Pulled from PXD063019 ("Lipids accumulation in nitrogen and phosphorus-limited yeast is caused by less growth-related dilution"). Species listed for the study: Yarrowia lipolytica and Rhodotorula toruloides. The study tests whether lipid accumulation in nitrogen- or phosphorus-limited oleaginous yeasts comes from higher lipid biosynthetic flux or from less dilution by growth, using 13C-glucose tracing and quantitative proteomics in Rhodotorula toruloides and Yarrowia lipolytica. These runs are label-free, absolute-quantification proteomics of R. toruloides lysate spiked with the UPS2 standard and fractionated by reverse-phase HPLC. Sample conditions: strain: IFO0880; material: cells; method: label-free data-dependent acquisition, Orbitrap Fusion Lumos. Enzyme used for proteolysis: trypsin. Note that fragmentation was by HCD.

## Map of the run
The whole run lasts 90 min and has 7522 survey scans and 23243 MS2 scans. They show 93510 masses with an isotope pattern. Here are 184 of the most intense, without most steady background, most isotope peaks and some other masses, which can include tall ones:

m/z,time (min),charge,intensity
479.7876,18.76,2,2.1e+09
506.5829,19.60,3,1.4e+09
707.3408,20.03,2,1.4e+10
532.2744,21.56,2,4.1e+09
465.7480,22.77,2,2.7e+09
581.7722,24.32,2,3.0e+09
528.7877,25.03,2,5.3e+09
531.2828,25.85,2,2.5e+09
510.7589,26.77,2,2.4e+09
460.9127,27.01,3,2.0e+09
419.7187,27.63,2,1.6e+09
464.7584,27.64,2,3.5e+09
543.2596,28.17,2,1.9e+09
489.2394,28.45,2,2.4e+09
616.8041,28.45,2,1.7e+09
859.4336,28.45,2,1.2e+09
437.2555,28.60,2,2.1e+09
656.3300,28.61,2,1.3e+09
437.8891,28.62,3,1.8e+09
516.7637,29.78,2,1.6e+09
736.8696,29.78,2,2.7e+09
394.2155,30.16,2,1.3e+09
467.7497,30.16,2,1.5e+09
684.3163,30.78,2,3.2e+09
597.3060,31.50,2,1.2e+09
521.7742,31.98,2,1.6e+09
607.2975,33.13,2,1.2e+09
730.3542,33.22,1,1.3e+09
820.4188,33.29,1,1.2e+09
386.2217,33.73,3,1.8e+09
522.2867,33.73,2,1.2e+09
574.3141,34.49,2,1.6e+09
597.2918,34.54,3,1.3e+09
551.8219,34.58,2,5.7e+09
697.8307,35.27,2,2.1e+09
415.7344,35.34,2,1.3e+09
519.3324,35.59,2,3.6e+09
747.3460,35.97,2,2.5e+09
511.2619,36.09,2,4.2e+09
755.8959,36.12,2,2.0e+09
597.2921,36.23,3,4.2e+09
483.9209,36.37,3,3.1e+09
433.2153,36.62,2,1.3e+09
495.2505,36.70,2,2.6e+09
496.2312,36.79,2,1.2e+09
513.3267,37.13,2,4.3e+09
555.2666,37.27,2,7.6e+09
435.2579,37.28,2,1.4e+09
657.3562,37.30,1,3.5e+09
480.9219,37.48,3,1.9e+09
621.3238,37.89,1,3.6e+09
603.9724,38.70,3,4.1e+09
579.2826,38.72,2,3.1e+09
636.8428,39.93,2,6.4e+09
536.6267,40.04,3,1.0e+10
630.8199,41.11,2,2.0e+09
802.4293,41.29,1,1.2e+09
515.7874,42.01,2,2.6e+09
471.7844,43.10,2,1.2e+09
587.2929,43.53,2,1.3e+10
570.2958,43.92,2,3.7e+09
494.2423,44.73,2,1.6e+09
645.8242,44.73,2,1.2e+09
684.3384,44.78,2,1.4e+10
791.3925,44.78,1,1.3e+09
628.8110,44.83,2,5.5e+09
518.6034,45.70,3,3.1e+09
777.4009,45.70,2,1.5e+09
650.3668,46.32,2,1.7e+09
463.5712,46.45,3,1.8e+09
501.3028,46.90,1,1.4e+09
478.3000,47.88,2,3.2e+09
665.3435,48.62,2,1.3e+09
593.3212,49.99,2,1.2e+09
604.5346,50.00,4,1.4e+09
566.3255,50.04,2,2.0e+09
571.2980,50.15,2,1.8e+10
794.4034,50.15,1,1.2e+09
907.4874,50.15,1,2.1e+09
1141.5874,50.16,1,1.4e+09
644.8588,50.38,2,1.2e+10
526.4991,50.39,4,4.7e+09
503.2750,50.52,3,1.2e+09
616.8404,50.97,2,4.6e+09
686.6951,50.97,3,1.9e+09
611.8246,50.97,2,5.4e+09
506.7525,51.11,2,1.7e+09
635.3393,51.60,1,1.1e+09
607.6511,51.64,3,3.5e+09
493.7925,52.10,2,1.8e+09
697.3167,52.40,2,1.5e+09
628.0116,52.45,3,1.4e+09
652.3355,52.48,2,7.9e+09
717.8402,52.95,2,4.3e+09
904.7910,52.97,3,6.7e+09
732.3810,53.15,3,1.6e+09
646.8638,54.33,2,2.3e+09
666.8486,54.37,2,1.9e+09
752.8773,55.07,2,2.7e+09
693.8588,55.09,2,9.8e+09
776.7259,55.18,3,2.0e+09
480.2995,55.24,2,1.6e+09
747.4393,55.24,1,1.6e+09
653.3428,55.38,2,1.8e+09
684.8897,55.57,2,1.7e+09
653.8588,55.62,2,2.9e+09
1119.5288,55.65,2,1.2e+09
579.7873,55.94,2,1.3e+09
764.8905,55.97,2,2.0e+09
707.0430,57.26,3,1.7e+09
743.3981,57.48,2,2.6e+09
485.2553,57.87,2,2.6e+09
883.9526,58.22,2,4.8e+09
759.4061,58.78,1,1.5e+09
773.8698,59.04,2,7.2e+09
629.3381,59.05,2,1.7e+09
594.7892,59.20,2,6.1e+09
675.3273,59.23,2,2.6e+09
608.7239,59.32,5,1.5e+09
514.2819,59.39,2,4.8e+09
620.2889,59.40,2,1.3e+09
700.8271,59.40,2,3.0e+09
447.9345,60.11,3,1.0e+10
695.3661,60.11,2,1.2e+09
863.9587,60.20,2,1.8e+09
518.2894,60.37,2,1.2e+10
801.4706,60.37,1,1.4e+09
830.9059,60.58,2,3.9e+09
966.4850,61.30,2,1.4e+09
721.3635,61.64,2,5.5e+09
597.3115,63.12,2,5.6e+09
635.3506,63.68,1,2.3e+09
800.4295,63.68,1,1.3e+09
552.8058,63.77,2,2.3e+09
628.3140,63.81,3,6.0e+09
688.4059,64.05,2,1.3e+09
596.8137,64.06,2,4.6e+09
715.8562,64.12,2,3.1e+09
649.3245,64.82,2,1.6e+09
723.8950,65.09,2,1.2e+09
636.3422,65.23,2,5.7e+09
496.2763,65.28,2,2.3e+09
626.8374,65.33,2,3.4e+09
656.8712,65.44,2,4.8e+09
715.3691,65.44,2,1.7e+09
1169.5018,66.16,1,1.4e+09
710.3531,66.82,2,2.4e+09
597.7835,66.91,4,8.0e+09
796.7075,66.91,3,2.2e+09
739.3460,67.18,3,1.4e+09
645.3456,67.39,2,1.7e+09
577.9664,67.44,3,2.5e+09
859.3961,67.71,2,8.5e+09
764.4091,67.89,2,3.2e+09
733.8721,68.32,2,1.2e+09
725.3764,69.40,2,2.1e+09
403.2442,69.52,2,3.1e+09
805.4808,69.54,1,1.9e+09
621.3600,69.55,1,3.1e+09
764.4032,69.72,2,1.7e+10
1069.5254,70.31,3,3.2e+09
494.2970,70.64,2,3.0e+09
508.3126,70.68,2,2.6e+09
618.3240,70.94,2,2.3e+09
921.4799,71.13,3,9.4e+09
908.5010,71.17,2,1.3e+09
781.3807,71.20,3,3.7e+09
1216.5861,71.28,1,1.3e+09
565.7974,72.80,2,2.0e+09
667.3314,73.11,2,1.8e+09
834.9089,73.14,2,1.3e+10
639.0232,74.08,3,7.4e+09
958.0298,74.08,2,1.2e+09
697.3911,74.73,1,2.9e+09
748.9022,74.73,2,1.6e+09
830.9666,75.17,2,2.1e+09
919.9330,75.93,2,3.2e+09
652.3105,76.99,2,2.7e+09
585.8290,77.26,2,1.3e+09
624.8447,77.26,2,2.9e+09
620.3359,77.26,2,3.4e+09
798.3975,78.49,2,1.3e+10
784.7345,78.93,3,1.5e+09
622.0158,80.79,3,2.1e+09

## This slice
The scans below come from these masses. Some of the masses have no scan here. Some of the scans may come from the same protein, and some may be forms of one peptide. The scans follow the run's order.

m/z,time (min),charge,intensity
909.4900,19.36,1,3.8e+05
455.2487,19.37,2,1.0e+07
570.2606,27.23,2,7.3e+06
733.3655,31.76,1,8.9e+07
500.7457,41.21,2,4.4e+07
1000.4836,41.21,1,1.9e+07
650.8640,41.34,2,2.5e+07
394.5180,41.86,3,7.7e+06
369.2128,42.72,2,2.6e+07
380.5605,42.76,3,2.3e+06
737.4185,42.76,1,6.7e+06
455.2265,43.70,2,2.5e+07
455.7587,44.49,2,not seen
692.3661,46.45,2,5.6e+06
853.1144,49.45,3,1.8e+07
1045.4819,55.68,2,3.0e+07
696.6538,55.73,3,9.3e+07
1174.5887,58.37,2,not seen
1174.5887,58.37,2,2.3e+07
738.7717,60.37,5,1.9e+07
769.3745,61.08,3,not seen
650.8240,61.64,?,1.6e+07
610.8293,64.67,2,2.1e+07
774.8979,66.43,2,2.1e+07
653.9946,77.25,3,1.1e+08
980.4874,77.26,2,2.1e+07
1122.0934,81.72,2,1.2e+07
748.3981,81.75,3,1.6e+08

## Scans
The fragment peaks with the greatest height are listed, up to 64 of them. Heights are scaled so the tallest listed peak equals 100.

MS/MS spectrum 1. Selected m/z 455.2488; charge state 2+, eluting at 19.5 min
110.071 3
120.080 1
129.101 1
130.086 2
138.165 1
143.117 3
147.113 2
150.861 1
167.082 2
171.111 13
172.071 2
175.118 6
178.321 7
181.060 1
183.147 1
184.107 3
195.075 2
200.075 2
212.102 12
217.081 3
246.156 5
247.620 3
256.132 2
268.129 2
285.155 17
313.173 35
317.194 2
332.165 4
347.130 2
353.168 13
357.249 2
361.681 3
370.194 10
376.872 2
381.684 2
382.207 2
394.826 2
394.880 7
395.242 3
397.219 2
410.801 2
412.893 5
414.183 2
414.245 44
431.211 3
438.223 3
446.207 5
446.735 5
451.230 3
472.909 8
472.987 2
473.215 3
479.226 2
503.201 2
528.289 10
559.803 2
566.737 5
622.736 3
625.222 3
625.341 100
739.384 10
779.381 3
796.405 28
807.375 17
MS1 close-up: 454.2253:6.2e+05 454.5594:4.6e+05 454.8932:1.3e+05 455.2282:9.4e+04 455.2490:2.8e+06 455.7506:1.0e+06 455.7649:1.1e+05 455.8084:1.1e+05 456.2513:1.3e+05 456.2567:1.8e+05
Ions assigned:
175.118 → y1
246.156 → y2
317.194 → y3
414.245 → y4
528.289 → y5
625.341 → y6
313.173 → y6++
739.384 → y7
370.194 → y7++
796.405 → y8
171.111 → b2
285.155 → b3
382.207 → b4
397.219 → y4-NH3
256.132 → y5-NH3++
361.681 → y7-NH3++
779.381 → y8-NH3
268.129 → b3-NH3
479.226 → b5-NH3
143.117 → a2
446.735 → precursor-NH3++
172.071 → int. GN
184.107 → int. NP-CO
212.102 → int. NP
451.230 → int. PNPAA
Candidates, best first:
* LGNPNPAAR: confident, 99%
Source protein: Other/SCY1 protein kinase (AAT19DRAFT_15193, A0A2T0A6T6)

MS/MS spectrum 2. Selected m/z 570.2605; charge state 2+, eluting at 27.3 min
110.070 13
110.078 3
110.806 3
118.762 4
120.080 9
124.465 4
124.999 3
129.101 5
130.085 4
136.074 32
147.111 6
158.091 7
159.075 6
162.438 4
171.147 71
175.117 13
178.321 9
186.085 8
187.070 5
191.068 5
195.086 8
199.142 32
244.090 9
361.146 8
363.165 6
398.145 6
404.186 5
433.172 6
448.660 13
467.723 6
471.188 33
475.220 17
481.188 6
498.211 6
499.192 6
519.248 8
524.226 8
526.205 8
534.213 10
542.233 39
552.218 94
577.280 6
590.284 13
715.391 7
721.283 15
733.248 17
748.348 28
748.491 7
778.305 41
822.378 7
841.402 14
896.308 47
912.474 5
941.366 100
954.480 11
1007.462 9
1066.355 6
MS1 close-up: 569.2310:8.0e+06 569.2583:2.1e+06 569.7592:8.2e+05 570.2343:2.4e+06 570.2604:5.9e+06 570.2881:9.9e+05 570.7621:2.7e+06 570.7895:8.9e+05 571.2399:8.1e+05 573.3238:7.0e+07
Ions assigned: -
Candidates, best first: no reliable match

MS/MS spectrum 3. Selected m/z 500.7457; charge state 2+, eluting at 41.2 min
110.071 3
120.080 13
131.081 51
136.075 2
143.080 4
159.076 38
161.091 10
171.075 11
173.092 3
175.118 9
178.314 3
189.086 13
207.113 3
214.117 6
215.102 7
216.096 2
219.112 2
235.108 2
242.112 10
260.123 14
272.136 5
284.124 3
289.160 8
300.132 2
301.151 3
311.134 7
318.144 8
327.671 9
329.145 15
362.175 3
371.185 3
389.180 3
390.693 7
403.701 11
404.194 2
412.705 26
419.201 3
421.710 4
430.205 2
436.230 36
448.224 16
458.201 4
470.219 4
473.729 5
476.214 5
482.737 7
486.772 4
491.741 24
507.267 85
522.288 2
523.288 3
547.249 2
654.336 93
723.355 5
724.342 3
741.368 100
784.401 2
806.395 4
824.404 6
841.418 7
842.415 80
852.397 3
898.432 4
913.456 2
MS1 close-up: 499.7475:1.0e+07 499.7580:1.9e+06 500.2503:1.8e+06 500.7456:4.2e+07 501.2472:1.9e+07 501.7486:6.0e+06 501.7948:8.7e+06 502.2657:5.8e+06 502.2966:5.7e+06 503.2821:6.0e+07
Ions assigned:
175.118 → y1
289.160 → y2
436.230 → y3
507.267 → y4
654.336 → y5
327.671 → y5++
741.368 → y6
371.185 → y6++
842.415 → y7
421.710 → y7++
913.456 → y8
159.076 → b2
260.123 → b3
272.136 → y2-NH3
419.201 → y3-NH3
723.355 → y6-H2O
724.342 → y6-NH3
824.404 → y7-H2O
412.705 → y7-H2O++
448.224 → y8-H2O++
242.112 → b3-H2O
329.145 → b4-H2O
476.214 → b5-H2O
547.249 → b6-H2O
131.081 → a2
491.741 → precursor-H2O++
161.091 → int. TS-CO
171.075 → int. TS-H2O
173.092 → int. AT
189.086 → int. TS
207.113 → int. SF-CO
219.112 → int. FA
235.108 → int. SF
120.080 → imm F
Candidates, best first:
* SATSFAFNR: confident, 99%
Source protein: Vesicular-fusion protein SEC18 (FGENESH: predicted gene_17.193, A0A0K3CPB9)

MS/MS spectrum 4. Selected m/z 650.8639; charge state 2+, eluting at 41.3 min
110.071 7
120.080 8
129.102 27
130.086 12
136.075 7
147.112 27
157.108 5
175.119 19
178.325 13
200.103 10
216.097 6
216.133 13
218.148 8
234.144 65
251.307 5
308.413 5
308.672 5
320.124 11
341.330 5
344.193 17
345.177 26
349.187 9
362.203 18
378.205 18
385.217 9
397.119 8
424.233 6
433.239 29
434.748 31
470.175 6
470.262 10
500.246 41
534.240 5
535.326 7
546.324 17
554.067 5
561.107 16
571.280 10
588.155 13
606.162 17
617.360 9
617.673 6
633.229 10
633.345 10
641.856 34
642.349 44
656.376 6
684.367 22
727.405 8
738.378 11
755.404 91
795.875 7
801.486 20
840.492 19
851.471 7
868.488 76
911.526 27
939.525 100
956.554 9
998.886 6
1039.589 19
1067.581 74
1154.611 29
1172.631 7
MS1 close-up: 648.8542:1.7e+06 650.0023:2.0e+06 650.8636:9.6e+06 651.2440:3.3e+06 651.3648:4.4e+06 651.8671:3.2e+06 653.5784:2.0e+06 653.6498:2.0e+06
Ions assigned:
147.112 → y1
234.144 → y2
362.203 → y3
433.239 → y4
546.324 → y5
617.360 → y6
801.486 → y8
385.217 → b3
500.246 → b4
571.280 → b5
684.367 → b6
755.404 → b7
378.205 → b7++
868.488 → b8
434.748 → b8++
939.525 → b9
470.262 → b9++
1067.581 → b10
1154.611 → b11
129.102 → y1-H2O
130.086 → y1-NH3
216.133 → y2-H2O
344.193 → y3-H2O
345.177 → y3-NH3
738.378 → b7-NH3
656.376 → a6
727.405 → a7
840.492 → a8
911.526 → a9
1039.589 → a10
641.856 → precursor-H2O++
642.349 → precursor-NH3++
200.103 → int. AQ
216.097 → int. QS
Candidates, best first:
* RVEDALALAQSK: confident, 99%
Source protein: RNA binding protein (AAT19DRAFT_11960, A0A2T0AEX6)

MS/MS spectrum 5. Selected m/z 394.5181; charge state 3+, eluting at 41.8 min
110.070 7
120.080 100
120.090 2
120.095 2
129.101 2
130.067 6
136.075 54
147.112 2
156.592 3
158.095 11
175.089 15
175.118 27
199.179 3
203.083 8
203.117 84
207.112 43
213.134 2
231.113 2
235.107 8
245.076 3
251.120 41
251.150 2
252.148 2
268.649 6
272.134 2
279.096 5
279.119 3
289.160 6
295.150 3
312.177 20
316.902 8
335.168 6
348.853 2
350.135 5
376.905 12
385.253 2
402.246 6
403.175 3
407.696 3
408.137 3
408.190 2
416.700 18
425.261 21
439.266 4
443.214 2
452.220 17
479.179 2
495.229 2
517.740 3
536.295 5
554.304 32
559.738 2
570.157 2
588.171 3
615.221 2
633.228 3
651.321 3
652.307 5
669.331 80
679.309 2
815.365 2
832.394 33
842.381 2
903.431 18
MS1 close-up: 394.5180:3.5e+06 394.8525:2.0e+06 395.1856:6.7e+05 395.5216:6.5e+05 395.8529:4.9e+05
Ions assigned:
175.118 → y1
312.177 → y2
156.592 → y2++
425.261 → y3
213.134 → y3++
554.304 → y4
669.331 → y5
335.168 → y5++
832.394 → y6
416.700 → y6++
903.431 → y7
452.220 → y7++
517.740 → y8++
279.119 → b2
295.150 → y2-NH3
536.295 → y4-H2O
268.649 → y4-H2O++
651.321 → y5-H2O
652.307 → y5-NH3
815.365 → y6-NH3
407.696 → y6-H2O++
408.190 → y6-NH3++
443.214 → y7-H2O++
251.120 → a2
175.089 → int. MA-CO
203.083 → int. MA
207.112 → int. AY-CO
235.107 → int. AY
245.076 → int. DE
251.150 → int. LH
279.096 → int. YD
350.135 → int. AYD
408.137 → int. YDE
479.179 → int. AYDE
110.070 → imm H
120.080 → imm F
136.075 → imm Y
Candidates, best first:
* FMAYDELHR: confident, 99%
Source protein: BY PROTMAP: gi|647396337|emb|CDR38424.1| RHTO0S03e09384g1_1 [Rhodosporidium toruloides] (FGENESH: predicted gene_1.485, A0A0K3C4Q8)

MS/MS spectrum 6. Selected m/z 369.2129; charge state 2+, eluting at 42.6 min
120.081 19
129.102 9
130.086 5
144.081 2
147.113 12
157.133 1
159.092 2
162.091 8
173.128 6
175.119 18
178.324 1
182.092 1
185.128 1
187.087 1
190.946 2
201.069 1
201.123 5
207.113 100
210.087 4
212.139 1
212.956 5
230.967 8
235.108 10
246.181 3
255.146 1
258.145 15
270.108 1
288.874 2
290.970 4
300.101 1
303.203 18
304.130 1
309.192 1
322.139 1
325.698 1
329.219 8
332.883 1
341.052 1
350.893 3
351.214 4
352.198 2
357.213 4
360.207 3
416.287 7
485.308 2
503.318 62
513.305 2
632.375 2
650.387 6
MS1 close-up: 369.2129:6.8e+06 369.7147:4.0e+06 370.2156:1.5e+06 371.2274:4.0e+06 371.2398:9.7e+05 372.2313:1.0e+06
Ions assigned:
147.113 → y1
246.181 → y2
303.203 → y3
416.287 → y4
503.318 → y5
650.387 → y6
325.698 → y6++
235.108 → b2
322.139 → b3
129.102 → y1-H2O
130.086 → y1-NH3
485.308 → y5-H2O
632.375 → y6-H2O
304.130 → b3-H2O
207.113 → a2
360.207 → precursor-H2O++
173.128 → int. SI-CO
201.123 → int. SI
258.145 → int. SIG
357.213 → int. SIGV
120.081 → imm F
Candidates, best first:
* SFSIGVK: confident, 99%
Source protein: Vesicular-fusion protein SEC18 (FGENESH: predicted gene_17.193, A0A0K3CPB9)

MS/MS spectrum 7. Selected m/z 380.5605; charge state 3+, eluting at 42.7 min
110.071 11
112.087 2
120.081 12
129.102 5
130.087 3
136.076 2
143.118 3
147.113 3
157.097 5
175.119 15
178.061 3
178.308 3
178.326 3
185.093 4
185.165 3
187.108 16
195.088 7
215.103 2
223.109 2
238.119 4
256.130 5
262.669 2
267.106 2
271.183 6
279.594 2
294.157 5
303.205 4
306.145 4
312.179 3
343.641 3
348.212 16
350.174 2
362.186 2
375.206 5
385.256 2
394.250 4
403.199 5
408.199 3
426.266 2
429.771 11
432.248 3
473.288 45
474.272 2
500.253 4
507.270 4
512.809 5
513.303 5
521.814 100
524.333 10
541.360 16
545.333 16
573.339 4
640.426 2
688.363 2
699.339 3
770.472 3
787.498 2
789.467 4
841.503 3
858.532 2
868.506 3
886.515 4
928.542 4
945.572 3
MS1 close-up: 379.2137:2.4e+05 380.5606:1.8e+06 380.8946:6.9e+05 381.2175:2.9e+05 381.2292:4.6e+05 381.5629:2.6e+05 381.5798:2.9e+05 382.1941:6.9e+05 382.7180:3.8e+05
Ions assigned:
175.119 → y1
541.360 → y4
271.183 → y4++
640.426 → y5
787.498 → y6
394.250 → y6++
858.532 → y7
429.771 → y7++
945.572 → y8
473.288 → y8++
521.814 → y9++
348.212 → y9+++
500.253 → b5
524.333 → y4-NH3
262.669 → y4-NH3++
770.472 → y6-NH3
841.503 → y7-NH3
928.542 → y8-NH3
512.809 → y9-H2O++
513.303 → y9-NH3++
157.097 → int. PS-CO
185.093 → int. PS
238.119 → int. PSA-H2O
256.130 → int. PSA
306.145 → int. SAF
403.199 → int. PSAF
112.087 → imm R-NH3
120.081 → imm F
Candidates, best first:
* PPSAFVPLRR: confident, 99%
Source protein: WD40-repeat-containing domain protein (AAT19DRAFT_13671, A0A2T0ACB2)

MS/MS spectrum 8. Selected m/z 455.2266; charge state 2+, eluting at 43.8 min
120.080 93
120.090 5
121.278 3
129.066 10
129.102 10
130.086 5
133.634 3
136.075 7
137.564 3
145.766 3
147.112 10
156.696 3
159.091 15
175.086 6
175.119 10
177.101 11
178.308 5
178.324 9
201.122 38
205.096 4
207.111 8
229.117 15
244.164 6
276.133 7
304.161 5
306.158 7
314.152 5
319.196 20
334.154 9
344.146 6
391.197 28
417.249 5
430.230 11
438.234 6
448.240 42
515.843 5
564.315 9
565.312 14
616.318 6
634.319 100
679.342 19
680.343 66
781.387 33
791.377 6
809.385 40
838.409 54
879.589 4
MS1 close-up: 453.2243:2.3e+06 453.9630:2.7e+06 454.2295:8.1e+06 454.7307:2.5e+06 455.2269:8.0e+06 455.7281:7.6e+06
Ions assigned:
147.112 → y1
319.196 → y3
448.240 → y4
634.319 → y5
781.387 → y6
391.197 → y6++
838.409 → y7
129.066 → b2
276.133 → b3
129.102 → y1-H2O
130.086 → y1-NH3
201.122 → y2-NH3
430.230 → y4-H2O
177.101 → int. GF-CO
205.096 → int. GF
306.158 → int. FW-CO
334.154 → int. FW
120.080 → imm F
159.091 → imm W
Candidates, best first:
* AGFWETAK: confident, 99%
Source protein: BY PROTMAP: gi|647396337|emb|CDR38424.1| RHTO0S03e09384g1_1 [Rhodosporidium toruloides] (FGENESH: predicted gene_1.485, A0A0K3C4Q8)

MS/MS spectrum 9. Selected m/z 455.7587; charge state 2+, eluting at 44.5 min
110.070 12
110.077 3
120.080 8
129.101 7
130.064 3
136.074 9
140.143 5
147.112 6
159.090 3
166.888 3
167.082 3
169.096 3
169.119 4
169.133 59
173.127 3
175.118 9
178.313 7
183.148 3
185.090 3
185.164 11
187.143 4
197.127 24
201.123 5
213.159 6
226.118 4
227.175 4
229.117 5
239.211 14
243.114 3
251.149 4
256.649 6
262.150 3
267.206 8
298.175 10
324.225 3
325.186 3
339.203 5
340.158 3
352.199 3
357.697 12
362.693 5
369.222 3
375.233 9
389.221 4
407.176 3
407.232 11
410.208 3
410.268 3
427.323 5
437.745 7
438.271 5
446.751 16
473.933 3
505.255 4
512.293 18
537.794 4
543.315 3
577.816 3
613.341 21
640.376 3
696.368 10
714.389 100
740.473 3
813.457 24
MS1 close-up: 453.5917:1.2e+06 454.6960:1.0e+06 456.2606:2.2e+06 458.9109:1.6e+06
Ions assigned:
175.118 → y1
262.150 → y2
375.233 → y3
512.293 → y4
256.649 → y4++
613.341 → y5
714.389 → y6
357.697 → y6++
813.457 → y7
407.232 → y7++
197.127 → b2
298.175 → b3
325.186 → b6++
696.368 → y6-H2O
169.133 → a2
446.751 → precursor-H2O++
173.127 → int. VT-CO
201.123 → int. VT
251.149 → int. HL
340.158 → int. TTH
352.199 → int. THL
110.070 → imm H
Candidates, best first:
* PVTTHLSR: confident, 99%
Source protein: RNA binding protein (AAT19DRAFT_11960, A0A2T0AEX6)

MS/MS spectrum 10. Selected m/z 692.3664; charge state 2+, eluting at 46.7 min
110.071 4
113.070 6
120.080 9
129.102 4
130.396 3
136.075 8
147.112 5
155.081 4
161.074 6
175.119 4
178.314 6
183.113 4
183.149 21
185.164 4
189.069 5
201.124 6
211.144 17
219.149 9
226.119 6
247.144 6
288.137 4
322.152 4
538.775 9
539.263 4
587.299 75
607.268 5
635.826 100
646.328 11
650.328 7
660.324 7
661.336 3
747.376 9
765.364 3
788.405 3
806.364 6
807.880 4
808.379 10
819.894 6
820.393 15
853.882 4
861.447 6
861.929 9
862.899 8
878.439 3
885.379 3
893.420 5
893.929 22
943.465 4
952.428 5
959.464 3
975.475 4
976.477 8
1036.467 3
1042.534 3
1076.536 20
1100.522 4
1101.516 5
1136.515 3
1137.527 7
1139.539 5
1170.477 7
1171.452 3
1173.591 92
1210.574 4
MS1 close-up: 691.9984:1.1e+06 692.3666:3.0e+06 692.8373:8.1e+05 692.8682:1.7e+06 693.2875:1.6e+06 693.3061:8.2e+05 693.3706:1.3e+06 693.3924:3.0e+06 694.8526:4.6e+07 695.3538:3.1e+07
Ions assigned:
175.119 → y1
650.328 → y5
765.364 → y6
878.439 → y7
1076.536 → y9
538.775 → y9++
1173.591 → y10
587.299 → y10++
635.826 → y11++
211.144 → b2
183.149 → a2
226.119 → int. PQ
136.075 → imm Y
Candidates, best first:
* IPPPTLDSYPQR: confident, 99%
Source protein: protein kinase C (FGENESH: predicted gene_14.205, A0A0K3CMC6)

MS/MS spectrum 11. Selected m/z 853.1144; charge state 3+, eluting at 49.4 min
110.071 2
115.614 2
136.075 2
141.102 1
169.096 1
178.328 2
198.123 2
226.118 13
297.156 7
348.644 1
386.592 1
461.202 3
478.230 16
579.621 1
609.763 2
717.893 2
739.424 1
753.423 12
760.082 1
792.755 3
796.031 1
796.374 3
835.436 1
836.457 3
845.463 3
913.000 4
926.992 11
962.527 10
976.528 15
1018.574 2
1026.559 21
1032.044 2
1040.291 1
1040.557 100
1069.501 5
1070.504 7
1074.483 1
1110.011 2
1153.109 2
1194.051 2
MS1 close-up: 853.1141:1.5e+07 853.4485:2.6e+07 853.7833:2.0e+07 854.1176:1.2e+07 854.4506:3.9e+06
Ions assigned:
478.230 → y4
753.423 → b15++
845.463 → b17++
926.992 → b18++
976.528 → b19++
1040.557 → b20++
1153.109 → b22++
461.202 → y4-NH3
836.457 → b17-H2O++
1032.044 → b20-NH3++
141.102 → int. AP-CO
169.096 → int. AP
198.123 → int. QP-CO
226.118 → int. QP
297.156 → int. PQA
136.075 → imm Y
Candidates, best first:
* NRPLPSRPPPPPGAAPSYVQPQAY: probable, 90%
Source protein: protein kinase C (FGENESH: predicted gene_14.205, A0A0K3CMC6)

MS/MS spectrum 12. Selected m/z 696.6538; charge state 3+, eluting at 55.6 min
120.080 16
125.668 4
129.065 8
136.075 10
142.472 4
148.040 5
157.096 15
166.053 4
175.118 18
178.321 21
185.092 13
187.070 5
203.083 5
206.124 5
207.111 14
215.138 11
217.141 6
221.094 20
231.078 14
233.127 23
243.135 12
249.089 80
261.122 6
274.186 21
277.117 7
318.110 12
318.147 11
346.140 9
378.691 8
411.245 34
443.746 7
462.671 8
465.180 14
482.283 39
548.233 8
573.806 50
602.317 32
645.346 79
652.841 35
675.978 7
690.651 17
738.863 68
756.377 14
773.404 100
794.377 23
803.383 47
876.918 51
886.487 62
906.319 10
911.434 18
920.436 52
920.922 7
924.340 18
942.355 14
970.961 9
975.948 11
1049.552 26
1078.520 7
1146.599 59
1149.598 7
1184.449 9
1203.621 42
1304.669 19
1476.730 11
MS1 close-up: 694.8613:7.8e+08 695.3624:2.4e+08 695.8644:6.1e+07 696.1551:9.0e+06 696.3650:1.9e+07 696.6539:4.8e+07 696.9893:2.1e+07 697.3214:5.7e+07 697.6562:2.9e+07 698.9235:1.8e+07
Ions assigned:
175.118 → y1
274.186 → y2
411.245 → y3
206.124 → y3++
482.283 → y4
645.346 → y5
773.404 → y6
886.487 → y7
443.746 → y7++
1049.552 → y8
1146.599 → y9
573.806 → y9++
1203.621 → y10
602.317 → y10++
1304.669 → y11
652.841 → y11++
1476.730 → y13
738.863 → y13++
803.383 → y14++
876.918 → y15++
920.436 → y16++
970.961 → y17++
249.089 → b2
942.355 → b9
756.377 → y6-NH3
378.691 → y6-NH3++
794.377 → y14-H2O++
911.434 → y16-H2O++
185.092 → b2-CH4SO
231.078 → b2-H2O
318.110 → b3-H2O
465.180 → b4-H2O
548.233 → b5-CH4SO
924.340 → b9-H2O
1184.449 → b11-H2O
221.094 → a2
690.651 → precursor-H2O+++
187.070 → int. EG
233.127 → int. PY-CO
261.122 → int. PY
277.117 → int. FE
120.080 → imm F
136.075 → imm Y
Candidates, best first:
* M[Oxidation]TSFEGDTGPYLQYAHVR: confident, 99%
Source protein: arginine--tRNA ligase (FGENESH: predicted gene_12.5, A0A0K3CJX9)

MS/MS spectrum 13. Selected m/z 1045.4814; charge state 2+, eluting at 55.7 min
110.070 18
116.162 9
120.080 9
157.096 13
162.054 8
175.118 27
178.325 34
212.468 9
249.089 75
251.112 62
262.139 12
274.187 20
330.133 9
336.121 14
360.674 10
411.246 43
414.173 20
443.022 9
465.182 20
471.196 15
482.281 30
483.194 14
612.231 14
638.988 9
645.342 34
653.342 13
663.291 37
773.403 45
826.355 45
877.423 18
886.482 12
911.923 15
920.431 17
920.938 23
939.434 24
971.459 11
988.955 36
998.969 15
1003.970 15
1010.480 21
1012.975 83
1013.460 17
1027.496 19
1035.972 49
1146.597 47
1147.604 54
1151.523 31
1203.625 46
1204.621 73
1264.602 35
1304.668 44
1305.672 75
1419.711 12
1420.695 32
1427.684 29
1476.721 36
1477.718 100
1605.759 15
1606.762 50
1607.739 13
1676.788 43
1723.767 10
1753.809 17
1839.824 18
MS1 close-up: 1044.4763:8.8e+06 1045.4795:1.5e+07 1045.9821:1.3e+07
Ions assigned:
175.118 → y1
274.187 → y2
411.246 → y3
482.281 → y4
645.342 → y5
773.403 → y6
886.482 → y7
1146.597 → y9
1203.625 → y10
1304.668 → y11
1476.721 → y13
1605.759 → y14
920.431 → y16++
249.089 → b2
336.121 → b3
483.194 → b4
612.231 → b5
911.923 → y16-NH3++
465.182 → b4-H2O
110.070 → imm H
120.080 → imm F
920.938 → y16++ iso1
1147.604 → y9 iso1
1204.621 → y10 iso1
1305.672 → y11 iso1
1477.718 → y13 iso1
1606.762 → y14 iso1
Candidates, best first:
* M[Oxidation]TSFEGDTGPYLQYAHVR isolated at M+2: confident, 99%
Source protein: arginine--tRNA ligase (FGENESH: predicted gene_12.5, A0A0K3CJX9)

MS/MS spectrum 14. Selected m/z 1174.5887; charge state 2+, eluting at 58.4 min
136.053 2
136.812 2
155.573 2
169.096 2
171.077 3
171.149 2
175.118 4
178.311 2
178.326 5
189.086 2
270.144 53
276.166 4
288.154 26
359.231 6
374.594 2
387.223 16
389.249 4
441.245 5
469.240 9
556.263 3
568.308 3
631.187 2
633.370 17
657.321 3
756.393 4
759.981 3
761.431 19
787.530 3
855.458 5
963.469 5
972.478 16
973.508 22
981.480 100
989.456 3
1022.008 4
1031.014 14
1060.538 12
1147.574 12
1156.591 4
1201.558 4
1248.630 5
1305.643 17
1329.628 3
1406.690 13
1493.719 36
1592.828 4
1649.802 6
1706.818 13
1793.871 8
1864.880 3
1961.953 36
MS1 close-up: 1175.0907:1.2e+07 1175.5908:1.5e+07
Ions assigned:
175.118 → y1
276.166 → y2
389.249 → y3
633.370 → y5
761.431 → y6
973.508 → y8
1060.538 → y9
1147.574 → y10
1248.630 → y11
1305.643 → y12
1406.690 → y13
1493.719 → y14
1649.802 → y16
1706.818 → y17
1793.871 → y18
1864.880 → y19
1961.953 → y20
981.480 → y20++
1031.014 → y21++
189.086 → b2
288.154 → b3
387.223 → b4
756.393 → b9
855.458 → b10
972.478 → y20-H2O++
1022.008 → y21-H2O++
171.077 → b2-H2O
270.144 → b3-H2O
359.231 → a4
169.096 → int. PA
469.240 → int. PASGGV
Candidates, best first:
* STVVPASGGVSTGTSSPDQPFLTR: confident, 99%
Source protein: BY PROTMAP: gi|472581955|gb|EMS19663.1| Cation efflux protein, zinc transporter [Rhodosporidium toruloides NP11] gi|647395002|emb|CDR36238.1| RHTO0S01e17260g1_1 [Rhodosporidium toruloides] (FGENESH: predicted gene_1.785, A0A0K3C5H4)

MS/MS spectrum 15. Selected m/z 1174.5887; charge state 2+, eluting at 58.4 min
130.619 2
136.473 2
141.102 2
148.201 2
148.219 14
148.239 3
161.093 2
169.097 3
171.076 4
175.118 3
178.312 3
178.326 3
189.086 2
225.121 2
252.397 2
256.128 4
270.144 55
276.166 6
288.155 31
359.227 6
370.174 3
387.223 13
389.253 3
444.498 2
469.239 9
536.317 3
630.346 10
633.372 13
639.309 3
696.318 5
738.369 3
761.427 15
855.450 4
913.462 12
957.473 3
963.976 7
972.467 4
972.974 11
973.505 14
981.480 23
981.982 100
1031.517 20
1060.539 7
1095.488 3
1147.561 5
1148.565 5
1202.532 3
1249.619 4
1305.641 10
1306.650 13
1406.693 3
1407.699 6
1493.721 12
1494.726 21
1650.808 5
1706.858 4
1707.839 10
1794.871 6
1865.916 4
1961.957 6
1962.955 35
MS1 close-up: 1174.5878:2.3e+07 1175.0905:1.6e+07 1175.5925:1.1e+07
The same precursor as scan 14 and at about the same time. Recurring here: that scan's y8, y9, y10, y12, y13, y14, y20 and y20++.
Ions assigned:
175.118 → y1
276.166 → y2
389.253 → y3
536.317 → y4
633.372 → y5
761.427 → y6
973.505 → y8
1060.539 → y9
1147.561 → y10
1305.641 → y12
1406.693 → y13
1493.721 → y14
1961.957 → y20
981.480 → y20++
189.086 → b2
288.155 → b3
387.223 → b4
855.450 → b10
972.467 → y20-H2O++
972.974 → y20-NH3++
171.076 → b2-H2O
270.144 → b3-H2O
738.369 → b9-H2O
161.093 → a2
359.227 → a4
141.102 → int. PA-CO
169.097 → int. PA
256.128 → int. PAS
370.174 → int. PASGG
469.239 → int. PASGGV
1148.565 → y10 iso1
1306.650 → y12 iso1
1494.726 → y14 iso1
Candidates, best first:
* STVVPASGGVSTGTSSPDQPFLTR: confident, 99%
Source protein: BY PROTMAP: gi|472581955|gb|EMS19663.1| Cation efflux protein, zinc transporter [Rhodosporidium toruloides NP11] gi|647395002|emb|CDR36238.1| RHTO0S01e17260g1_1 [Rhodosporidium toruloides] (FGENESH: predicted gene_1.785, A0A0K3C5H4)

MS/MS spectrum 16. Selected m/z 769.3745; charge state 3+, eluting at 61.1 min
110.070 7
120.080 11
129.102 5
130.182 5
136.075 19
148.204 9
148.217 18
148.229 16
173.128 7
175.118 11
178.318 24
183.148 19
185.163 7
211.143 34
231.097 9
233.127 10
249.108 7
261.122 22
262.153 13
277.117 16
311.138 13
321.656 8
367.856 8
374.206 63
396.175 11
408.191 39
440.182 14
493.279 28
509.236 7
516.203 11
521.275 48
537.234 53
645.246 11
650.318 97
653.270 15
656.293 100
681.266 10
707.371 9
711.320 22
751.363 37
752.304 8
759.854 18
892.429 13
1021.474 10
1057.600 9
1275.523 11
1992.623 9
Ions assigned: -
Candidates, best first: none found

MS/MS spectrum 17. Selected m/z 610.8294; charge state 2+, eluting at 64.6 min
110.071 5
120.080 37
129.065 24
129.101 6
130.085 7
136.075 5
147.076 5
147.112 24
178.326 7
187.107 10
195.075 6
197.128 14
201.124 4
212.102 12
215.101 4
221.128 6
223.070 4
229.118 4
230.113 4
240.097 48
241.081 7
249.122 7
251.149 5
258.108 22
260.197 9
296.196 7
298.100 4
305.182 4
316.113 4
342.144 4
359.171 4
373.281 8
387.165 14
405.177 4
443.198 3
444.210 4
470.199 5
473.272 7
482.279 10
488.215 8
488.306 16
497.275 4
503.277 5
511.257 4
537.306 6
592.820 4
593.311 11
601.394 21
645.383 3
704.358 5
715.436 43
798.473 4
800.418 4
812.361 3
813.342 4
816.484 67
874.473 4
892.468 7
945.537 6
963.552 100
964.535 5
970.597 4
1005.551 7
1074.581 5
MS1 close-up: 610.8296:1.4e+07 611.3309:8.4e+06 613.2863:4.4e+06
Ions assigned:
147.112 → y1
260.197 → y2
373.281 → y3
488.306 → y4
601.394 → y5
715.436 → y6
816.484 → y7
963.552 → y8
482.279 → y8++
258.108 → b2
405.177 → b3
129.101 → y1-H2O
130.085 → y1-NH3
798.473 → y7-H2O
945.537 → y8-H2O
473.272 → y8-H2O++
1074.581 → y9-NH3
537.306 → y9-H2O++
240.097 → b2-H2O
241.081 → b2-NH3
387.165 → b3-H2O
488.215 → b4-H2O
230.113 → a2
201.124 → int. LD-CO
221.128 → int. FT-CO
229.118 → int. LD
249.122 → int. FT
444.210 → int. TNLD
120.080 → imm F
Candidates, best first:
* EQFTNLDLIK: confident, 99%
Source protein: protein kinase C (FGENESH: predicted gene_14.205, A0A0K3CMC6)

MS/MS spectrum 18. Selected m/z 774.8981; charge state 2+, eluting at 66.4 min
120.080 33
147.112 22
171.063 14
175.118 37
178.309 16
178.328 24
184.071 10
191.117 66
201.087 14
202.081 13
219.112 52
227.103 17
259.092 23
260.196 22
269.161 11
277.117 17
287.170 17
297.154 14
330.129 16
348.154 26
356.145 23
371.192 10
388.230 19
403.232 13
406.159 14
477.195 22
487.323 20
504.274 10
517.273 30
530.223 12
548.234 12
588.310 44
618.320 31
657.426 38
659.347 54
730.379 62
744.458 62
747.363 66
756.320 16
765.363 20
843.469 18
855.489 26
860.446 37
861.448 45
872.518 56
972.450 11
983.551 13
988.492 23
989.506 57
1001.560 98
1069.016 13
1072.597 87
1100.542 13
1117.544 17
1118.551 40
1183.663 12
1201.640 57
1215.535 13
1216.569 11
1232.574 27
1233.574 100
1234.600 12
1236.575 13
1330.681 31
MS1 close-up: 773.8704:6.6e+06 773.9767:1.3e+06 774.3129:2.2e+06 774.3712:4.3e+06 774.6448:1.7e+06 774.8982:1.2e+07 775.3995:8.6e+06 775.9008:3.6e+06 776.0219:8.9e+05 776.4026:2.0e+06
Ions assigned:
147.112 → y1
260.196 → y2
487.323 → y4
657.426 → y6
744.458 → y7
872.518 → y8
1001.560 → y9
1072.597 → y10
1201.640 → y11
1330.681 → y12
219.112 → b2
348.154 → b3
477.195 → b4
548.234 → b5
855.489 → y8-NH3
983.551 → y9-H2O
730.379 → y13-H2O++
530.223 → b5-H2O
191.117 → a2
201.087 → int. EA
259.092 → int. EE
277.117 → int. FE
330.129 → int. EEA
406.159 → int. FEE
120.080 → imm F
Candidates, best first:
* AFEEAEQSGLNLLK: confident, 99%
Source protein: RNA binding protein (AAT19DRAFT_11960, A0A2T0AEX6)

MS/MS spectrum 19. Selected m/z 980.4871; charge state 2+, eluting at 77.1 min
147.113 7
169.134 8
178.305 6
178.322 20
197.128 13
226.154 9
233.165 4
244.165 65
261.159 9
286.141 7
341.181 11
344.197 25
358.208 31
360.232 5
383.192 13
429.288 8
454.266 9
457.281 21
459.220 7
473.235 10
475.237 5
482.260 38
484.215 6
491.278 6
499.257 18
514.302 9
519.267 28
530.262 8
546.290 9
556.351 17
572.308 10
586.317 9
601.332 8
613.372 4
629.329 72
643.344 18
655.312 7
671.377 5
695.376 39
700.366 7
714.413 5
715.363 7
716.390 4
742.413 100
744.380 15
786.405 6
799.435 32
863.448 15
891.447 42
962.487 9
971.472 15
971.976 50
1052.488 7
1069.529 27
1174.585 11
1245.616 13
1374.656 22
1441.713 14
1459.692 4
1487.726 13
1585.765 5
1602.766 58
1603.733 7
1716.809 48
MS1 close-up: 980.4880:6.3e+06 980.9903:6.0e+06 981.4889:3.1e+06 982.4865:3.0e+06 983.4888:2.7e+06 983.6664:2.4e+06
Ions assigned:
147.113 → y1
244.165 → y2
358.208 → y3
473.235 → y4
586.317 → y5
715.363 → y6
786.405 → y7
1069.529 → y9
1441.713 → y12
519.267 → b4
744.380 → b6
891.447 → b7
1174.585 → b9
1245.616 → b10
1374.656 → b11
1602.766 → b13
1716.809 → b14
226.154 → y2-H2O
341.181 → y3-NH3
863.448 → a7
971.976 → precursor-NH3++
484.215 → int. PWAE
Candidates, best first:
* RNTFPQFPWAELDNPK: confident, 99%
Source protein: protein kinase C (FGENESH: predicted gene_14.205, A0A0K3CMC6)

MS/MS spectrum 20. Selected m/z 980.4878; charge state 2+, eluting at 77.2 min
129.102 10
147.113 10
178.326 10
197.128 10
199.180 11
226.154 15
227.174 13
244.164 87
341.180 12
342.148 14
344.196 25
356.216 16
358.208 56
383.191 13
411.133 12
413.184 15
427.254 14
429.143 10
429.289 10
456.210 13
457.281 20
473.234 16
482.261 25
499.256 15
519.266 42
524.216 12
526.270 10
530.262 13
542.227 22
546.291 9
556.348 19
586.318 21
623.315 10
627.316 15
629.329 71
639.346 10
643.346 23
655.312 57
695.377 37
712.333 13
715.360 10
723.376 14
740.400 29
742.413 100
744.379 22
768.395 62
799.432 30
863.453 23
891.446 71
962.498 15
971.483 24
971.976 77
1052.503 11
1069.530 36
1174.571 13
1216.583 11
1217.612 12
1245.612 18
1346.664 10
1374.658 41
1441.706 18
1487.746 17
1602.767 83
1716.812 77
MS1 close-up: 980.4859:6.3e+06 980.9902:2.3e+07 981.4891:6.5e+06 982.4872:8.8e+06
The same precursor as scan 19 and at about the same time. Recurring here: that scan's y1, y2, y3, y4, y5, y6, y9 and y12.
Ions assigned:
147.113 → y1
244.164 → y2
358.208 → y3
473.234 → y4
586.318 → y5
715.360 → y6
1069.530 → y9
1441.706 → y12
519.266 → b4
744.379 → b6
891.446 → b7
1174.571 → b9
1245.612 → b10
623.315 → b10++
1374.658 → b11
1487.746 → b12
1602.767 → b13
1716.812 → b14
129.102 → y1-H2O
226.154 → y2-H2O
341.180 → y3-NH3
456.210 → y4-NH3
768.395 → y7-H2O
1052.503 → y9-NH3
863.453 → a7
1217.612 → a10
1346.664 → a11
971.483 → precursor-H2O++
971.976 → precursor-NH3++
712.333 → int. PWAELD
Candidates, best first:
* RNTFPQFPWAELDNPK: confident, 99%
Source protein: protein kinase C (FGENESH: predicted gene_14.205, A0A0K3CMC6)

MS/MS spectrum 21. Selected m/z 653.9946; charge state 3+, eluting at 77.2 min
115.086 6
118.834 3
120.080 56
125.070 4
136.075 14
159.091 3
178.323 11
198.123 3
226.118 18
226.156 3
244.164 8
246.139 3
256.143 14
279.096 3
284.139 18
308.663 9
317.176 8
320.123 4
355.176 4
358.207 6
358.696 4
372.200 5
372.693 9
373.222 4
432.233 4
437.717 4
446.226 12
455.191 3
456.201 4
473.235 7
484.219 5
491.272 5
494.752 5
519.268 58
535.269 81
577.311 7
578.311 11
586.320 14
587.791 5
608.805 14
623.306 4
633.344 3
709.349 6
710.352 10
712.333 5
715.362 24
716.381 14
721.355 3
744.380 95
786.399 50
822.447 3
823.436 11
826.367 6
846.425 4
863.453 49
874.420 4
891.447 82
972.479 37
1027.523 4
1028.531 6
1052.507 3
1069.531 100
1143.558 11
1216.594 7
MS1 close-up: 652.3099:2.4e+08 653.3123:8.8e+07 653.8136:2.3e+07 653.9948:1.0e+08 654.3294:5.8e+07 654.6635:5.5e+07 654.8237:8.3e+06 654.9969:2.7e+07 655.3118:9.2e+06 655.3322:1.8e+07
Same neutral mass as scan 20, in a different charge state and at about the same time. Shared peaks include scan 20's b7, b10++, y2, y3, y4, y5, y6 and y9.
Ions assigned:
244.164 → y2
358.207 → y3
473.235 → y4
586.320 → y5
715.362 → y6
786.399 → y7
972.479 → y8
1069.531 → y9
535.269 → y9++
1216.594 → y10
608.805 → y10++
721.355 → y12++
372.200 → b3
519.268 → b4
308.663 → b5++
744.380 → b6
372.693 → b6++
891.447 → b7
446.226 → b7++
494.752 → b8++
587.791 → b9++
623.306 → b10++
226.156 → y2-H2O
1052.507 → y9-NH3
355.176 → b3-NH3
874.420 → b7-NH3
437.717 → b7-NH3++
491.272 → a4
716.381 → a6
863.453 → a7
198.123 → int. PQ-CO
226.118 → int. PQ
256.143 → int. PW-CO
284.139 → int. PW
484.219 → int. PWAE
712.333 → int. PWAELD
120.080 → imm F
159.091 → imm W
Candidates, best first:
* RNTFPQFPWAELDNPK: confident, 99%
Source protein: protein kinase C (FGENESH: predicted gene_14.205, A0A0K3CMC6)

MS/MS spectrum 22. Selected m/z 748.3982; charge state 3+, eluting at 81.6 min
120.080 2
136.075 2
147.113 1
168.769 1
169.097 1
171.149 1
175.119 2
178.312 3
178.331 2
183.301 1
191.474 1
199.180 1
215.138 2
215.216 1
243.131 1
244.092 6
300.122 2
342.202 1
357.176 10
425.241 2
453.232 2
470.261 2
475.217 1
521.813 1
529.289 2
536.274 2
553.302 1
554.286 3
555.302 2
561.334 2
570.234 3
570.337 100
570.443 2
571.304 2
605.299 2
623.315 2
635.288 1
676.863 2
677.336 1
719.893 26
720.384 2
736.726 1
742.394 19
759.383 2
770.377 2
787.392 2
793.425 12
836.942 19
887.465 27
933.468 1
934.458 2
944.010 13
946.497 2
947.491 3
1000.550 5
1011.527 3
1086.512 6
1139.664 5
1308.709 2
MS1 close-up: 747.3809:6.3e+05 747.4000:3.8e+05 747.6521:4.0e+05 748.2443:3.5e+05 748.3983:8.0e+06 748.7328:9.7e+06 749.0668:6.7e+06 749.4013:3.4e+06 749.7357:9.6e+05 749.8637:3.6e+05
Ions assigned:
175.119 → y1
521.813 → y9++
1139.664 → y10
570.337 → y10++
719.893 → y13++
793.425 → y14++
836.942 → y15++
887.465 → y16++
944.010 → y17++
1000.550 → y18++
244.092 → b2
357.176 → b3
470.261 → b4
571.304 → b5
561.334 → y10-H2O++
453.232 → b4-NH3
553.302 → b5-H2O
554.286 → b5-NH3
787.392 → b7-H2O
1086.512 → b10-H2O
742.394 → precursor-H2O+++
215.138 → int. LT
342.202 → int. DLL
120.080 → imm F
Candidates, best first:
* QDLLTSFPSDPPSAFVPLRR: probable, 90%
Source protein: WD40-repeat-containing domain protein (AAT19DRAFT_13671, A0A2T0ACB2)

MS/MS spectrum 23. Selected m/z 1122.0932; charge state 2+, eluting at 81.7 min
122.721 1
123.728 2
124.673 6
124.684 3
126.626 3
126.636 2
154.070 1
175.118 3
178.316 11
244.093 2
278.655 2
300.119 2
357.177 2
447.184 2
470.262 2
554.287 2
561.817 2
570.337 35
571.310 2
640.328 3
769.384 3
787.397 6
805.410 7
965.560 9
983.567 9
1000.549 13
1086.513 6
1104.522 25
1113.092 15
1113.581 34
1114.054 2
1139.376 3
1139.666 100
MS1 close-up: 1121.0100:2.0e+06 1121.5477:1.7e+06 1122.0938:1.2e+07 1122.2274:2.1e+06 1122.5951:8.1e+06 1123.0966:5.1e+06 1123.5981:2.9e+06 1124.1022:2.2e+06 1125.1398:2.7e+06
Same neutral mass as scan 22, at another charge and at about the same time. Recurring here: scan 22's b2, b3, b4, b5, y1, y10, y10++ and y18++.
Ions assigned:
175.118 → y1
1139.666 → y10
570.337 → y10++
1000.549 → y18++
244.093 → b2
357.177 → b3
470.262 → b4
571.310 → b5
805.410 → b7
1104.522 → b10
554.287 → b5-NH3
640.328 → b6-H2O
787.397 → b7-H2O
1086.513 → b10-H2O
1113.092 → precursor-H2O++
1113.581 → precursor-NH3++
300.119 → int. PSD
447.184 → int. FPSD
Candidates, best first:
* QDLLTSFPSDPPSAFVPLRR: probable, 90%
Source protein: WD40-repeat-containing domain protein (AAT19DRAFT_13671, A0A2T0ACB2)

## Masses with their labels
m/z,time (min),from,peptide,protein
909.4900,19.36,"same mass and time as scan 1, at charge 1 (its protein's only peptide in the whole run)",LGNPNPAAR,Other/SCY1 protein kinase (A0A2T0A6T6) (rests on one peptide)
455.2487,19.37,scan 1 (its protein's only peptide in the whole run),LGNPNPAAR,Other/SCY1 protein kinase (A0A2T0A6T6) (rests on one peptide)
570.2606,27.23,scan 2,unassigned,-
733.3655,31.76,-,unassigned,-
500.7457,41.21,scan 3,SATSFAFNR,Vesicular-fusion protein SEC18 (A0A0K3CPB9)
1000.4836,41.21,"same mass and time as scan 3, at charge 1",SATSFAFNR,Vesicular-fusion protein SEC18 (A0A0K3CPB9)
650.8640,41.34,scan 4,RVEDALALAQSK,RNA binding protein (A0A2T0AEX6)
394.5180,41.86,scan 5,FMAYDELHR,BY PROTMAP: gi|647396337|emb|CDR38424.1| RHTO0S03e09384g1_1 [Rhodosporidium toruloides] (A0A0K3C4Q8)
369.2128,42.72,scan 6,SFSIGVK,Vesicular-fusion protein SEC18 (A0A0K3CPB9)
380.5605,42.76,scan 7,PPSAFVPLRR,WD40-repeat-containing domain protein (A0A2T0ACB2)
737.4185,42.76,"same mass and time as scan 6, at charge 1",SFSIGVK,Vesicular-fusion protein SEC18 (A0A0K3CPB9)
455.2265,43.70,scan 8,AGFWETAK,BY PROTMAP: gi|647396337|emb|CDR38424.1| RHTO0S03e09384g1_1 [Rhodosporidium toruloides] (A0A0K3C4Q8)
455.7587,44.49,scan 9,PVTTHLSR,RNA binding protein (A0A2T0AEX6)
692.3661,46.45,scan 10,IPPPTLDSYPQR,protein kinase C (A0A0K3CMC6)
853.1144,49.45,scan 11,NRPLPSRPPPPPGAAPSYVQPQAY,protein kinase C (A0A0K3CMC6)
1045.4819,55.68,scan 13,M[Oxidation]TSFEGDTGPYLQYAHVR isolated at M+2,arginine--tRNA ligase (A0A0K3CJX9)
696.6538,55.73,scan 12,M[Oxidation]TSFEGDTGPYLQYAHVR,arginine--tRNA ligase (A0A0K3CJX9)
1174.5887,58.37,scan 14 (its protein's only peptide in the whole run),STVVPASGGVSTGTSSPDQPFLTR,"BY PROTMAP: gi|472581955|gb|EMS19663.1| Cation efflux protein, zinc transporter [Rhodosporidium toruloides NP11] gi|647395002|emb|CDR36238.1| RHTO0S01e17260g1_1 [Rhodosporidium toruloides] (A0A0K3C5H4) (rests on one peptide)"
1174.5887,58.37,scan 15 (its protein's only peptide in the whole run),STVVPASGGVSTGTSSPDQPFLTR,"BY PROTMAP: gi|472581955|gb|EMS19663.1| Cation efflux protein, zinc transporter [Rhodosporidium toruloides NP11] gi|647395002|emb|CDR36238.1| RHTO0S01e17260g1_1 [Rhodosporidium toruloides] (A0A0K3C5H4) (rests on one peptide)"
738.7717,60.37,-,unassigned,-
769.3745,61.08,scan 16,unassigned,-
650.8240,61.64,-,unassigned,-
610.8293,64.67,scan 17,EQFTNLDLIK,protein kinase C (A0A0K3CMC6)
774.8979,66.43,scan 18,AFEEAEQSGLNLLK,RNA binding protein (A0A2T0AEX6)
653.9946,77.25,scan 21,RNTFPQFPWAELDNPK,protein kinase C (A0A0K3CMC6)
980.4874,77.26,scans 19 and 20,RNTFPQFPWAELDNPK,protein kinase C (A0A0K3CMC6)
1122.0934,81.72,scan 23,QDLLTSFPSDPPSAFVPLRR,WD40-repeat-containing domain protein (A0A2T0ACB2)
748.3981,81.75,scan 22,QDLLTSFPSDPPSAFVPLRR,WD40-repeat-containing domain protein (A0A2T0ACB2)

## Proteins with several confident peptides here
- Scans 3 and 6: 2 peptides of Vesicular-fusion protein SEC18 (FGENESH: predicted gene_17.193, A0A0K3CPB9). These scans cover residues 516-524 and 785-791 of its 821 residues.
- Scans 4, 9 and 18: 3 peptides of RNA binding protein (AAT19DRAFT_11960, A0A2T0AEX6). These scans cover residues 52-63, 169-182 and 495-502 of its 590 residues.
- Scans 5 and 8: 2 peptides of BY PROTMAP: gi|647396337|emb|CDR38424.1| RHTO0S03e09384g1_1 [Rhodosporidium toruloides] (FGENESH: predicted gene_1.485, A0A0K3C4Q8). These scans cover residues 144-152 and 339-346 of its 407 residues.
- Scans 7, 22 and 23: 2 peptides of WD40-repeat-containing domain protein (AAT19DRAFT_13671, A0A2T0ACB2). These scans cover residues 371-390 of its 1088 residues.
- Scans 10, 11, 17, 19, 20 and 21: 4 peptides of protein kinase C (FGENESH: predicted gene_14.205, A0A0K3CMC6). These scans cover residues 370-385, 585-608, 642-651 and 1169-1180 of its 1715 residues.